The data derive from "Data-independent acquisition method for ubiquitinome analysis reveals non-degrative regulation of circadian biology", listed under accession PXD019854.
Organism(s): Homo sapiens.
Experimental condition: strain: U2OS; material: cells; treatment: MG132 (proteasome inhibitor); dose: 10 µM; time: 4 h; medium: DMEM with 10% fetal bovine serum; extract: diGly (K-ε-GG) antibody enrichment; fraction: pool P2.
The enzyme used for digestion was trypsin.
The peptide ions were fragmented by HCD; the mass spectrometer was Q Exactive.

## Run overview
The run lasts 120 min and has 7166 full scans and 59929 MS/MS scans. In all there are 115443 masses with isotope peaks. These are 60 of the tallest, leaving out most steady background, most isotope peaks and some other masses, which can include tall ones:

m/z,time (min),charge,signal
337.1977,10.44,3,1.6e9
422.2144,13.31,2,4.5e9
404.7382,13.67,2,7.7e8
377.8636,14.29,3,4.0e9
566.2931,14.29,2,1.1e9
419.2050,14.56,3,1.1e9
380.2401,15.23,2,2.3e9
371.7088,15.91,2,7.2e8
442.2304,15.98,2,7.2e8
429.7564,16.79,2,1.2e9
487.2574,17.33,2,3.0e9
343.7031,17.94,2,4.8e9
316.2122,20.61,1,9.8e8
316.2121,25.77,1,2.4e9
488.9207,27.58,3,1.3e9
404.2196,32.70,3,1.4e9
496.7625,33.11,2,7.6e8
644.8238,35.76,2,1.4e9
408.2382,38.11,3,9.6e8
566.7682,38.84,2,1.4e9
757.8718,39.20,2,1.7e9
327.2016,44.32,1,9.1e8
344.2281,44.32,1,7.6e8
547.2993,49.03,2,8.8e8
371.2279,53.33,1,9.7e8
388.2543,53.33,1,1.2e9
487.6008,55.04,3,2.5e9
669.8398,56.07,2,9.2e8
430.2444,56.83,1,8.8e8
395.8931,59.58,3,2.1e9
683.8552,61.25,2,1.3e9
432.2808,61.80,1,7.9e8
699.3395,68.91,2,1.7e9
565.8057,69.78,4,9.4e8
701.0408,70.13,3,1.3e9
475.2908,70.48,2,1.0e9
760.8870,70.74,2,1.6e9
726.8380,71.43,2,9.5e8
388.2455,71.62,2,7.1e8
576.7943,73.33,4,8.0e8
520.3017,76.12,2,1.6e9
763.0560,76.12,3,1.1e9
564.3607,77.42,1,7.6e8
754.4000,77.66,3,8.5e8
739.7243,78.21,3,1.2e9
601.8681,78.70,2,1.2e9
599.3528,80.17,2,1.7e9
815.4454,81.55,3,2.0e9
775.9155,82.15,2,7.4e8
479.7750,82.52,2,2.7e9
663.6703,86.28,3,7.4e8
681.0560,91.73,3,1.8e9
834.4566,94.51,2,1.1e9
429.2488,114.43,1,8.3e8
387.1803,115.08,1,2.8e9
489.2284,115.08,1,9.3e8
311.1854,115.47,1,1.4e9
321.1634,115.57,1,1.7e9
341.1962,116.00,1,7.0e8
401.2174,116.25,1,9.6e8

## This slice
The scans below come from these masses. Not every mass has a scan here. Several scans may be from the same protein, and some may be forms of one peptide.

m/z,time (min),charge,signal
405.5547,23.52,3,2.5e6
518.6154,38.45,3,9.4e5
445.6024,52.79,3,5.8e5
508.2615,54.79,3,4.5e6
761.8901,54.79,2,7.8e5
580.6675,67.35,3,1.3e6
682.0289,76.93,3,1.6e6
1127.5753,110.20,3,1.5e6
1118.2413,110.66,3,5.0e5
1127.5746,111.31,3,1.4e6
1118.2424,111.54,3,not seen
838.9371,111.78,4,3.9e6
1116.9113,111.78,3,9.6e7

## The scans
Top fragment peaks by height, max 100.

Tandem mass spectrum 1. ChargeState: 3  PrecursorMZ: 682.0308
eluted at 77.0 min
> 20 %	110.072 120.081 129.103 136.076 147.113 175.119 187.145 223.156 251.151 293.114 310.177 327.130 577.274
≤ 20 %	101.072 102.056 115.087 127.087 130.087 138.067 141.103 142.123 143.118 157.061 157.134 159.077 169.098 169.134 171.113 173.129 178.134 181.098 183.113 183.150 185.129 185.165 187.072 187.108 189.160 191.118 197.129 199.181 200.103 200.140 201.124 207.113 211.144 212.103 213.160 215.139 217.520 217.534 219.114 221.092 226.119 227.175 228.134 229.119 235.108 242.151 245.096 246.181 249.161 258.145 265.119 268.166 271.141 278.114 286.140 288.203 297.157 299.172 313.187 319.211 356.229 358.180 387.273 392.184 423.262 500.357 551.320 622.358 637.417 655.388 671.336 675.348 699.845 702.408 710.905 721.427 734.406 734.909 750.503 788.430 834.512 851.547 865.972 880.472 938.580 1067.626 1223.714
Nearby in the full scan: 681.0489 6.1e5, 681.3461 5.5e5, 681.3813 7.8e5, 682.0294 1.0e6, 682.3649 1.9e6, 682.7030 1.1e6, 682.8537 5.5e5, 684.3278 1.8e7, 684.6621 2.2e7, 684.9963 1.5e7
Matched peaks:
ion	m/z
imm Q	101.072
imm H	110.072
imm F	120.081
y1-H2O	129.103
y1-NH3	130.087
imm Y	136.076
int. VA-CO	143.118
y1	147.113
int. VA	171.113
int. LP-CO	183.150
int. LV-CO	185.165
int. AQ	200.103
int. LP	211.144
int. PN	212.103
int. LV	213.160
a2	223.156
int. QL	242.151
int. PM(ox)	245.096
b2	251.151
int. VAQ	299.172
y2	310.177
int. AQL	313.187
int. PND	327.130
int. K(gg)L	356.229
y3	423.262
y4	551.320
b5	577.274
y5	622.358
y11-CH4SO++	702.408
y6	721.427
y11++	734.406
y11++ iso1	734.909
y7	834.512
y9	1223.714
Interpretation: HLPNDPM(ox)FK(gg)LVAQLYK
Estimated confidence: 99%

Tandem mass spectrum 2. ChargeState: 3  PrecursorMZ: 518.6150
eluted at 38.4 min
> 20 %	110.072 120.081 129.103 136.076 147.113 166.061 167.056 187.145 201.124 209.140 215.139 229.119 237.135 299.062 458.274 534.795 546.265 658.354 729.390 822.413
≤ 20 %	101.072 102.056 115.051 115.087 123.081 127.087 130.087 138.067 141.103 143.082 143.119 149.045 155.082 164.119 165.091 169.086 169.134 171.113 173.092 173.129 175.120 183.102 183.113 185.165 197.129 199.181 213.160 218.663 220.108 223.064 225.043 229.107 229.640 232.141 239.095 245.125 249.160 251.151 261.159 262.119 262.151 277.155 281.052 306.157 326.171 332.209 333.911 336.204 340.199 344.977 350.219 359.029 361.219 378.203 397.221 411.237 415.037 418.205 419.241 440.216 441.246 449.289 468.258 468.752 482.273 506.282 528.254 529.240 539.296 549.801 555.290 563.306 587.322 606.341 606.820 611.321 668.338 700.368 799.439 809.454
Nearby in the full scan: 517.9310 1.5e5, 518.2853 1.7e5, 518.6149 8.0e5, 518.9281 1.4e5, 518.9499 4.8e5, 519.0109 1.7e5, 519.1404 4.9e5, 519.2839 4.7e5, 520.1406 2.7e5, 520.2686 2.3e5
Matched peaks:
ion	m/z
imm E	102.056
y1	175.120
a2	201.124
b2	229.119
y4++	229.640
y2-NH3	245.125
y2	262.151
int. EPV	326.171
y3	361.219
int. GPK(gg)	397.221
int. PK(gg)A	411.237
y4-NH3	441.246
y4	458.274
int. GPK(gg)A	468.258
int. PK(gg)AA	482.273
y9++	534.795
y10++	563.306
y5	587.322
y11++	606.820
y6	658.354
y7	729.390
Interpretation: VELSGPK(gg)AAEPVSR
Estimated confidence: 99%

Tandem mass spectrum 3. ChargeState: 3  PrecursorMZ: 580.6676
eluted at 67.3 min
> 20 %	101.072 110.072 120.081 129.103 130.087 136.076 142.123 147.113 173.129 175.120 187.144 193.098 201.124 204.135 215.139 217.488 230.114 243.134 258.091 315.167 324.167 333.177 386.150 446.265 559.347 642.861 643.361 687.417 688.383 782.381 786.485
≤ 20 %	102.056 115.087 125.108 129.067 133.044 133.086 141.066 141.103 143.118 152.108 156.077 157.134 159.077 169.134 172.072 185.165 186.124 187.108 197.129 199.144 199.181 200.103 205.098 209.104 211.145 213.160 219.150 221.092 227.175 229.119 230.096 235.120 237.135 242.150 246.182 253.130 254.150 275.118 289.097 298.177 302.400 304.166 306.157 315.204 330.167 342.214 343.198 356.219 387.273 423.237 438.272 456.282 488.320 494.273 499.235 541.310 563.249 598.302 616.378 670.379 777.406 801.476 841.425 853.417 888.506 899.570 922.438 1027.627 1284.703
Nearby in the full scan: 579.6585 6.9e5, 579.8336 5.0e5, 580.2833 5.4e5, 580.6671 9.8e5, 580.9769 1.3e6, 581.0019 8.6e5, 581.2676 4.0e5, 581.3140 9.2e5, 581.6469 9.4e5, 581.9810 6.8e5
Matched peaks:
ion	m/z
imm Q	101.072
y1-H2O	129.103
y1-NH3	130.087
imm C(cam)	133.044
y1	147.113
a2	187.144
b2-H2O	197.129
b2	215.139
int. TGA	230.114
int. GAL	242.150
y2	246.182
b3-H2O	254.150
a4	315.204
b4	343.198
int. PC(cam)Q	386.150
b5-H2O	438.272
b5	456.282
y3	488.320
int. LPC(cam)Q	499.235
int. VAQK(gg)	541.310
int. PC(cam)QLV	598.302
y4	616.378
y10++	642.861
y10++ iso1	643.361
y5	687.417
y6	786.485
b8	841.425
y7	899.570
y8	1027.627
y10	1284.703
Interpretation: LTGALPC(cam)QLVAQK(gg)VK
Estimated confidence: 99%
Probable second peptide in the scan: VSHVSTGGGASLELLEGK, 3+, precursor 580.98. Ions: b2 187.108, y2 204.135, b3 324.167, y3 333.177, b4 423.237, y4 446.265, y5 559.347, b9 782.381, y7 801.476, b10 853.417, y8 888.506

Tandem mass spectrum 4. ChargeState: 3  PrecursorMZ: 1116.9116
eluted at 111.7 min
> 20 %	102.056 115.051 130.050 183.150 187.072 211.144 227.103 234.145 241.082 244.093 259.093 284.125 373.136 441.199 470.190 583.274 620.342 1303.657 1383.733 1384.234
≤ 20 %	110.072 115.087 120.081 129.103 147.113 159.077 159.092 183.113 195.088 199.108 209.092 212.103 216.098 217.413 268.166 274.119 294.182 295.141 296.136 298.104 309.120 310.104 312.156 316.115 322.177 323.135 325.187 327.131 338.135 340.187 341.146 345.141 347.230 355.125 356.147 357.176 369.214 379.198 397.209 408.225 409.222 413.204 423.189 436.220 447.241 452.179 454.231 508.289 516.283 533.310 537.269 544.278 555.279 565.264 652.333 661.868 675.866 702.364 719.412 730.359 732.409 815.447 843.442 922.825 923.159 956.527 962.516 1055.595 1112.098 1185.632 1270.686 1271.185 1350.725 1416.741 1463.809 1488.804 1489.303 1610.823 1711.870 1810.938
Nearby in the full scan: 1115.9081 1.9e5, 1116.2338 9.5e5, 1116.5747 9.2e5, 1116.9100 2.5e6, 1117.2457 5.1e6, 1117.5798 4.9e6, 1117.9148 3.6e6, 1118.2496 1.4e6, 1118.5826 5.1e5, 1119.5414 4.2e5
Matched peaks:
ion	m/z
imm E	102.056
imm H	110.072
b2	115.051
imm F	120.081
y1-H2O	129.103
y1	147.113
imm W	159.092
a3	216.098
y2	234.145
b3	244.093
int. PEG	284.125
int. TGH	296.136
int. GEE-H2O	298.104
int. GEE	316.115
int. EPL-H2O	322.177
int. EEP-H2O	338.135
int. EPL	340.187
a4	345.141
y3	347.230
b4-H2O	355.125
int. EEP	356.147
int. EQV	357.176
b4	373.136
int. LPEG	397.209
int. TGHI	409.222
int. LFW	447.241
b5-H2O	452.179
b5	470.190
y4-NH3	516.283
y4	533.310
y9-H2O++	544.278
a6	555.279
b6-H2O	565.264
b6	583.274
y5	620.342
y11++	652.333
y6	719.412
int. PEGLFW	730.359
y17++	962.516
y19++	1112.098
y20++	1185.632
y22++	1270.686
y22++ iso1	1271.185
y11	1303.657
y24++	1383.733
y24++ iso1	1384.234
y12	1416.741
y26++	1488.804
y26++ iso1	1489.303
y14	1610.823
y15	1711.870
y16	1810.938
Interpretation: GGEEPLPEGLFWLLVTGHIPTEEQVSWLSK
Estimated confidence: 99%

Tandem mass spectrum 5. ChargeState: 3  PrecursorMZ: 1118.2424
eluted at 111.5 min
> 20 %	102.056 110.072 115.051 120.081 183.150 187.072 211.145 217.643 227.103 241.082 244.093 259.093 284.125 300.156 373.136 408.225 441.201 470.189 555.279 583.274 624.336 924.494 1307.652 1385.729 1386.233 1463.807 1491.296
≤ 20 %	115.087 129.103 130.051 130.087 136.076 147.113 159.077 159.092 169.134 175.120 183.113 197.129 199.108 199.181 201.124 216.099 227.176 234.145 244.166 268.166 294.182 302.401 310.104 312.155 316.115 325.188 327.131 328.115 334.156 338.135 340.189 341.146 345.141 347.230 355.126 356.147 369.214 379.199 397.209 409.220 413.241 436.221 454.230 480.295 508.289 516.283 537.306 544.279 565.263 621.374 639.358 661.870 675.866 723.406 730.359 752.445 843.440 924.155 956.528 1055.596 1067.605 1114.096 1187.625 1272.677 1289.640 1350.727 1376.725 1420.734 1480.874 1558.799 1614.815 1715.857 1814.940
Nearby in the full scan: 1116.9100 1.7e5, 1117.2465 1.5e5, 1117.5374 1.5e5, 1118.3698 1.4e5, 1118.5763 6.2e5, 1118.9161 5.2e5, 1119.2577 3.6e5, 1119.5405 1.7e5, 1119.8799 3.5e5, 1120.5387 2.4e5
Against scan 4, the neutral mass is about 3.99 Da heavier. The peaks in common include that scan's b2, b3, b4, b5, b6, y1, y2 and y3. Moved by the same mass: scan 4's y4 to 537.306, y5 to 624.336, y6 to 723.406, y11 to 1307.652, y12 to 1420.734.
Matched peaks:
ion	m/z
imm E	102.056
imm H	110.072
b2	115.051
imm F	120.081
y1-H2O	129.103
y1-NH3	130.087
y1	147.113
imm W	159.092
a3	216.099
y2	234.145
b3	244.093
int. PEG	284.125
int. EGL	300.156
int. GEE	316.115
int. EEP-H2O	338.135
int. EPL	340.189
a4	345.141
y3	347.230
b4-H2O	355.126
int. EEP	356.147
b4	373.136
int. LPEG	397.209
int. TGHI	409.220
b5	470.189
y4	537.306
int. PEGLF	544.279
y9++	555.279
b6-H2O	565.263
b6	583.274
y5	624.336
y6	723.406
int. PEGLFW	730.359
y19++	1114.096
y20++	1187.625
y22++	1272.677
y11-H2O	1289.640
y11	1307.652
y24-H2O++	1376.725
y24++	1385.729
y24++ iso1	1386.233
y12	1420.734
y14	1614.815
y15	1715.857
y16	1814.940
Interpretation: GGEEPLPEGLFWLLVTGHIPTEEQVSW(kyn)LSK
Estimated confidence: 90%

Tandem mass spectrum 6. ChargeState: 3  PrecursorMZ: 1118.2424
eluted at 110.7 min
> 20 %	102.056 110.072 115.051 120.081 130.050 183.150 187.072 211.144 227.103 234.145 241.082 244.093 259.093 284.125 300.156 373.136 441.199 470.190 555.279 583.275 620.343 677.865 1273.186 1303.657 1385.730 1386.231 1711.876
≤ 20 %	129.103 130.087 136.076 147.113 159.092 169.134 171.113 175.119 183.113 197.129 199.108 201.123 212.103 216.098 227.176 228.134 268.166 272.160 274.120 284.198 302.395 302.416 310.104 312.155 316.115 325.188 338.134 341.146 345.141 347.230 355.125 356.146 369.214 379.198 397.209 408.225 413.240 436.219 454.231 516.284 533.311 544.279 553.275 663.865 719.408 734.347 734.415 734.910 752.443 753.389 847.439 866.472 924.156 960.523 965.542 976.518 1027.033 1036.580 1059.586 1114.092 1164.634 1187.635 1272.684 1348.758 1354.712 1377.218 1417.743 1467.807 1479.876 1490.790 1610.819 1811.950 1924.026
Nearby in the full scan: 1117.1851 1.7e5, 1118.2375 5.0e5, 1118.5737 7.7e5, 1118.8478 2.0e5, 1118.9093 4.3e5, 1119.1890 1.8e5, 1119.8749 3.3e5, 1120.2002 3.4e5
The same precursor as scan 5. A modification may sit on another residue here, which would move the fragments between the two sites. Recurring here: that scan's b6, y1, y2, y3, y19++, y20++, y22++ and y24++.
Matched peaks:
ion	m/z
imm E	102.056
imm H	110.072
b2	115.051
imm F	120.081
y1-H2O	129.103
y1-NH3	130.087
y1	147.113
imm W	159.092
a3	216.098
y2	234.145
b3	244.093
int. PEG	284.125
int. EGL	300.156
int. GEE	316.115
int. EEP-H2O	338.134
a4	345.141
y3	347.230
b4-H2O	355.125
int. EEP	356.146
b4	373.136
int. LPEG	397.209
b5	470.190
y4-NH3	516.284
y4	533.311
y9-H2O++	544.279
y9++	553.275
a6	555.279
b6	583.275
y5	620.343
y6	719.408
y15-H2O++	847.439
y8	976.518
y19++	1114.092
y20++	1187.635
y22++	1272.684
y22++ iso1	1273.186
y11	1303.657
y24-NH3++	1377.218
y24++	1385.730
y24++ iso1	1386.231
y26++	1490.790
y14	1610.819
y15	1711.876
y17	1924.026
Interpretation: GGEEPLPEGLFW(kyn)LLVTGHIPTEEQVSWLSK
Estimated confidence: 85%

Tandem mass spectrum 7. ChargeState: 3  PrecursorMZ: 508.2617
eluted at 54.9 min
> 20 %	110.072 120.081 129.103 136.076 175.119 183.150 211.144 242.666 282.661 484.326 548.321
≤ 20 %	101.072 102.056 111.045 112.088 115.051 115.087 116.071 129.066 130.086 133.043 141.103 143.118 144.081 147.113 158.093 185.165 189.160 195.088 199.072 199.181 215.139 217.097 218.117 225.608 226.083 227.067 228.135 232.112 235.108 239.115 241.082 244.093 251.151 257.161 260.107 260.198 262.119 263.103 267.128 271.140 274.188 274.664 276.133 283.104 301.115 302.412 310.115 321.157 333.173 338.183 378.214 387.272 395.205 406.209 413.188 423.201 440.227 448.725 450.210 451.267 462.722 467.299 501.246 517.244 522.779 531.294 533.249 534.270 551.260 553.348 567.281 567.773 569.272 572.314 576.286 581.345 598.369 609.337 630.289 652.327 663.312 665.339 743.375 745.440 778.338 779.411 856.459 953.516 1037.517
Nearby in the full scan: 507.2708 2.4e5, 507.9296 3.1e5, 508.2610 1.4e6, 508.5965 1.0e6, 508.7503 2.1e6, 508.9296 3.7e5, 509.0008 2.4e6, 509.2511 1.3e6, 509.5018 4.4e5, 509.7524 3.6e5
Matched peaks:
ion	m/z
imm Q	101.072
imm E	102.056
imm R-NH3	112.088
imm F	120.081
imm Y	136.076
y1-NH3	158.093
y1	175.119
y4++	242.666
y2-NH3	257.161
y2	274.188
a2	378.214
y3	387.272
b2	406.209
y4-NH3	467.299
y4	484.326
b3-NH3	517.244
b3	534.270
y5-NH3	581.345
y5	598.369
b4	663.312
y6	745.440
b5	778.338
Interpretation: K(gg)YQEDFNPLVR
Estimated confidence: 99%

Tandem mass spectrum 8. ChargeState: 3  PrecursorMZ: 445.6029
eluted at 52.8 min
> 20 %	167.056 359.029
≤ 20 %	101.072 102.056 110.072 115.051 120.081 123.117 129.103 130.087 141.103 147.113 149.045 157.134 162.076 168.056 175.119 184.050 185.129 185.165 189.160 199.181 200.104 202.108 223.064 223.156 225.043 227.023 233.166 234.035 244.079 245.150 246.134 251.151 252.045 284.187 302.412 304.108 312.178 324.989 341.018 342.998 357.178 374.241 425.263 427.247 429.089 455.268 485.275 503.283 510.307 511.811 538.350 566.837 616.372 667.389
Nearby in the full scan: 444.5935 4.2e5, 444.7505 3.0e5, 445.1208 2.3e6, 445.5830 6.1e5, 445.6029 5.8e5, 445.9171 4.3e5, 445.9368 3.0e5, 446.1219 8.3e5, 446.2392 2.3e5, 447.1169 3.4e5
Matched peaks:
ion	m/z
imm Q	101.072
imm E	102.056
imm H	110.072
a2	157.134
y1	175.119
b2	185.129
y2	312.178
y3	425.263
y6++	455.268
y7++	511.811
y4	538.350
y8-H2O++	566.837
y5	667.389
Interpretation: LAQLK(gg)ELIHR
Estimated confidence: 90%

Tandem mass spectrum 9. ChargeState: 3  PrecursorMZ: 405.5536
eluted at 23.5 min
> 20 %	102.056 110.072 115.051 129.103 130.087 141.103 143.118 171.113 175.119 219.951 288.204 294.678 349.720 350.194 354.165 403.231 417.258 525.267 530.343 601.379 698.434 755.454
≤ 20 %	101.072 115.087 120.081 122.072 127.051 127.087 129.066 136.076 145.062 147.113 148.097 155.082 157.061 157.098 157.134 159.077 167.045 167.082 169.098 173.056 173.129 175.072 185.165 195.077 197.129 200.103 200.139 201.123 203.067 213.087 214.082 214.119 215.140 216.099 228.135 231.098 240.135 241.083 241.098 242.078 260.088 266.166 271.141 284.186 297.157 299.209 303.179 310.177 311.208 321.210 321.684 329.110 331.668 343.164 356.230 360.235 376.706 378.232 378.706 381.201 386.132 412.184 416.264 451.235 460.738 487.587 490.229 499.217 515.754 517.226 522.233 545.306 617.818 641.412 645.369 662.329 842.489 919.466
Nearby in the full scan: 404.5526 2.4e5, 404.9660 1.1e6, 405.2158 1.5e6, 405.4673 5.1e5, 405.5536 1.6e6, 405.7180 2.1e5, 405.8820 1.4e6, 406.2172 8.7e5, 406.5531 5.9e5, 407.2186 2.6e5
Matched peaks:
ion	m/z
a2	143.118
b2	171.113
y1	175.119
int. GDS-H2O	242.078
int. GDS	260.088
y5++	349.720
y6++	378.232
y2	417.258
b6-H2O	499.217
b6	517.226
y3	530.343
y4	601.379
y5	698.434
y6	755.454
y7	842.489
Interpretation: LGDSSGPALK(gg)R
Estimated confidence: 99%

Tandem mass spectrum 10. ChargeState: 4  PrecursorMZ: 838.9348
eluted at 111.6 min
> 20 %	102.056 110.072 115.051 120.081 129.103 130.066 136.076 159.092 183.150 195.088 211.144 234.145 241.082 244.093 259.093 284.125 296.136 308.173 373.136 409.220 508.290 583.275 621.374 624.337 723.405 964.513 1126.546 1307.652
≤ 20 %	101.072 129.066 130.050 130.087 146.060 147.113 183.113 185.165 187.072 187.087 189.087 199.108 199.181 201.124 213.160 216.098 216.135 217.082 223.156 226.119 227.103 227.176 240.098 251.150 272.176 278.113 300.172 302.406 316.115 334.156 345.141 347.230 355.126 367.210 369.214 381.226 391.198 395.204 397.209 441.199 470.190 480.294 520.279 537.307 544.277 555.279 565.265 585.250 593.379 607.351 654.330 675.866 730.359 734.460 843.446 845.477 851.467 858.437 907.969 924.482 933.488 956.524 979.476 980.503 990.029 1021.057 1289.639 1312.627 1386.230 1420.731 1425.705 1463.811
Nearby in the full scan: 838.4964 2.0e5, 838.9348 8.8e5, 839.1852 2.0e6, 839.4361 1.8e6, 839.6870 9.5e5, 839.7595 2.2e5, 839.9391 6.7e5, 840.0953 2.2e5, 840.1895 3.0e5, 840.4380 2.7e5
Same neutral mass as scan 5, at another charge and at about the same time. Shared peaks include that scan's y2, y3, y4, y5, y6, y9++, y11 and y12.
Matched peaks:
ion	m/z
imm Q	101.072
imm E	102.056
imm H	110.072
b2	115.051
imm F	120.081
y1-H2O	129.103
y1-NH3	130.087
y1	147.113
imm W	159.092
int. VT-H2O	183.113
int. PL-CO	183.150
int. LV-CO	185.165
int. GE	187.072
int. GH	195.088
int. PT	199.108
int. LL-CO	199.181
int. VT	201.124
int. PL	211.144
int. LV	213.160
a3	216.098
y2-H2O	216.135
int. HI-CO	223.156
int. EP	227.103
int. LL	227.176
y2	234.145
int. EE-H2O	241.082
b3	244.093
int. HI	251.150
int. EE	259.093
int. WL-CO	272.176
int. SW(kyn)	278.113
int. PEG	284.125
int. TGH	296.136
int. WL	300.172
int. GHI	308.173
int. GEE	316.115
int. FW	334.156
a4	345.141
y3	347.230
b4-H2O	355.126
b4	373.136
int. SW(kyn)L	391.198
int. VTGH	395.204
int. LPEG	397.209
int. TGHI	409.220
b5	470.190
y4-NH3	520.279
y4	537.307
int. PEGLF	544.277
y9++	555.279
b6-H2O	565.265
b6	583.275
int. PTEEQ	585.250
int. PLPEGL	607.351
y5	624.337
y11++	654.330
y6	723.405
int. PEGLFW	730.359
y7	851.467
y15++	858.437
y16++	907.969
y17++	964.513
b10	979.476
y8	980.503
y18++	1021.057
b11	1126.546
y11-H2O	1289.639
y11	1307.652
b12	1312.627
y12	1420.731
b13	1425.705
Interpretation: GGEEPLPEGLFWLLVTGHIPTEEQVSW(kyn)LSK
Estimated confidence: 90%

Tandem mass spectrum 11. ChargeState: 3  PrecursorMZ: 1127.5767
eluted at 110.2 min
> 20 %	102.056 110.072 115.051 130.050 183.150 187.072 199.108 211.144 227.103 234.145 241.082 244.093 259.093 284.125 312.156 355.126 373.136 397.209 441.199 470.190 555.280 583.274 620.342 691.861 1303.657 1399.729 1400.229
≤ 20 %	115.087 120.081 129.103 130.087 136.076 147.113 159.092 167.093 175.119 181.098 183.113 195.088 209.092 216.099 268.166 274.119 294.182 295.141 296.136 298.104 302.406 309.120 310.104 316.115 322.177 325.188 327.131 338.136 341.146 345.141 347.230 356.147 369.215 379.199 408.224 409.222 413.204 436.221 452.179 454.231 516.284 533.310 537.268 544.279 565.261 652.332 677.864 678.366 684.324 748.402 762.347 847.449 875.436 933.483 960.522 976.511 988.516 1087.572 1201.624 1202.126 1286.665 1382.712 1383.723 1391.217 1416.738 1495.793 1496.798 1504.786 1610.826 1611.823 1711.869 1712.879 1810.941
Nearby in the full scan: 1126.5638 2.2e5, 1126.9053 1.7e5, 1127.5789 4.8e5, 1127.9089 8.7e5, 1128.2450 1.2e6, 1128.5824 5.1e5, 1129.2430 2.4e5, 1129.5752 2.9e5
Relative to scan 4, the neutral mass is about 32.00 Da heavier. The peaks in common include scan 4's y4, y5, y11, y11++, y12, y14, y15 and y16. Moved by the same mass, divided by the ion's charge: scan 4's y20++ to 1201.624, y24++ to 1399.729, y26++ to 1504.786.
Matched peaks:
ion	m/z
imm E	102.056
imm H	110.072
b2	115.051
imm F	120.081
y1-H2O	129.103
y1-NH3	130.087
y1	147.113
imm W	159.092
a3	216.099
y2	234.145
b3	244.093
int. PEG	284.125
int. TGH	296.136
int. GEE-H2O	298.104
int. GEE	316.115
int. EEP-H2O	338.136
a4	345.141
y3	347.230
b4-H2O	355.126
int. EEP	356.147
b4	373.136
int. LPEG	397.209
int. TGHI	409.222
b5-H2O	452.179
b5	470.190
y4-NH3	516.284
y4	533.310
y9-H2O++	544.279
a6	555.280
b6-H2O	565.261
b6	583.274
y5	620.342
y11++	652.332
int. PTEEQV	684.324
int. PEGLFW(diox)	762.347
y8	976.511
y20++	1201.624
y20++ iso1	1202.126
y11	1303.657
y24-NH3++	1391.217
y24++	1399.729
y24++ iso1	1400.229
y12	1416.738
y26-H2O++	1495.793
y26++	1504.786
y14	1610.826
y14 iso1	1611.823
y15	1711.869
y15 iso1	1712.879
y16	1810.941
Interpretation: GGEEPLPEGLFW(diox)LLVTGHIPTEEQVSWLSK
Estimated confidence: 85%

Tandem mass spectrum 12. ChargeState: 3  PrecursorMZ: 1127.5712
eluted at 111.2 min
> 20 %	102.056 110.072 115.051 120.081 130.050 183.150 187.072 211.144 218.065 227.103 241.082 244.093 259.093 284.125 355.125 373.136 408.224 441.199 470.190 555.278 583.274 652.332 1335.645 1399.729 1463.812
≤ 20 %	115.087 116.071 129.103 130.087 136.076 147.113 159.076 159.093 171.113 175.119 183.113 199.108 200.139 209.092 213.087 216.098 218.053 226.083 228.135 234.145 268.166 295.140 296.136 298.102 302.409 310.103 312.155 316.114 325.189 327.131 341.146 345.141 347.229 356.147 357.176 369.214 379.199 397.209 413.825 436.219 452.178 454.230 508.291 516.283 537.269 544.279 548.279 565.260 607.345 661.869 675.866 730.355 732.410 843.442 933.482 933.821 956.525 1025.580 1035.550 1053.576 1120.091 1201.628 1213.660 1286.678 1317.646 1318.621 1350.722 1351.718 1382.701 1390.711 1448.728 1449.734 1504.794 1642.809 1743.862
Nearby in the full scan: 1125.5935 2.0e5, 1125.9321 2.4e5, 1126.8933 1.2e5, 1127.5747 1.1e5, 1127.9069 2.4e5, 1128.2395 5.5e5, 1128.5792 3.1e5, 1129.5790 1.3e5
Same precursor as scan 11. A modification may sit on another residue here, which would move the fragments between the two sites. Shared peaks include scan 11's b5, b6, y1, y2, y3, y20++, y24++ and y26++.
Matched peaks:
ion	m/z
imm E	102.056
imm H	110.072
b2	115.051
imm F	120.081
y1-H2O	129.103
y1-NH3	130.087
y1	147.113
imm W	159.093
a3	216.098
b3-H2O	226.083
y2	234.145
b3	244.093
int. PEG	284.125
int. TGH	296.136
int. GEE-H2O	298.102
int. GEE	316.114
a4	345.141
y3	347.229
b4-H2O	355.125
int. EEP	356.147
int. EQV	357.176
b4	373.136
int. LPEG	397.209
b5-H2O	452.178
b5	470.190
int. PEGLF	544.279
a6	555.278
b6-H2O	565.260
b6	583.274
int. PLPEGL	607.345
y5	652.332
int. PEGLFW	730.355
y20++	1201.628
y22++	1286.678
y11-H2O	1317.646
y11-NH3	1318.621
y11	1335.645
y24-H2O++	1390.711
y24++	1399.729
y12	1448.728
y12 iso1	1449.734
y26++	1504.794
y14	1642.809
y15	1743.862
Interpretation: GGEEPLPEGLFWLLVTGHIPTEEQVSW(diox)LSK
Estimated confidence: 85%

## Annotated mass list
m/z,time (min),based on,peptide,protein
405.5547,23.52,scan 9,LGDSSGPALK(gg)R,SEPTIN9
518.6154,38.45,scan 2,VELSGPK(gg)AAEPVSR,SEPTIN9
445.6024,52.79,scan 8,LAQLK(gg)ELIHR,QTRT2
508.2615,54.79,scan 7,K(gg)YQEDFNPLVR,QTRT2
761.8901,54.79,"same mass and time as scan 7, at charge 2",K(gg)YQEDFNPLVR,QTRT2
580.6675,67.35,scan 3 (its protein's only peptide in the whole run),LTGALPC(cam)QLVAQK(gg)VK,TCTN1 (rests on one peptide)
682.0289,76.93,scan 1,HLPNDPM(ox)FK(gg)LVAQLYK,CS
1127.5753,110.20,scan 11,GGEEPLPEGLFW(diox)LLVTGHIPTEEQVSWLSK,CS
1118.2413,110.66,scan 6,GGEEPLPEGLFW(kyn)LLVTGHIPTEEQVSWLSK,CS
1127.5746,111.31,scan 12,GGEEPLPEGLFWLLVTGHIPTEEQVSW(diox)LSK,CS
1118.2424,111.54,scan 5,GGEEPLPEGLFWLLVTGHIPTEEQVSW(kyn)LSK,CS
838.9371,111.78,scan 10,GGEEPLPEGLFWLLVTGHIPTEEQVSW(kyn)LSK,CS
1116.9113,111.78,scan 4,GGEEPLPEGLFWLLVTGHIPTEEQVSWLSK,CS

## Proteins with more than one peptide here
- Scans 1, 4, 5, 6, 10, 11 and 12: 2 peptides of Citrate synthase, mitochondrial (CS, O75390). These scans cover residues 110-139 and 367-382 of its 466 residues.
- Scans 2 and 9: 2 peptides of Septin-9 (SEPTIN9, Q9UHD8). These scans cover residues 19-29 and 93-106 of its 586 residues.
- Scans 7 and 8: 2 peptides of Queuine tRNA-ribosyltransferase accessory subunit 2 (QTRT2, Q9H974). These scans cover residues 339-349 and 403-412 of its 415 residues.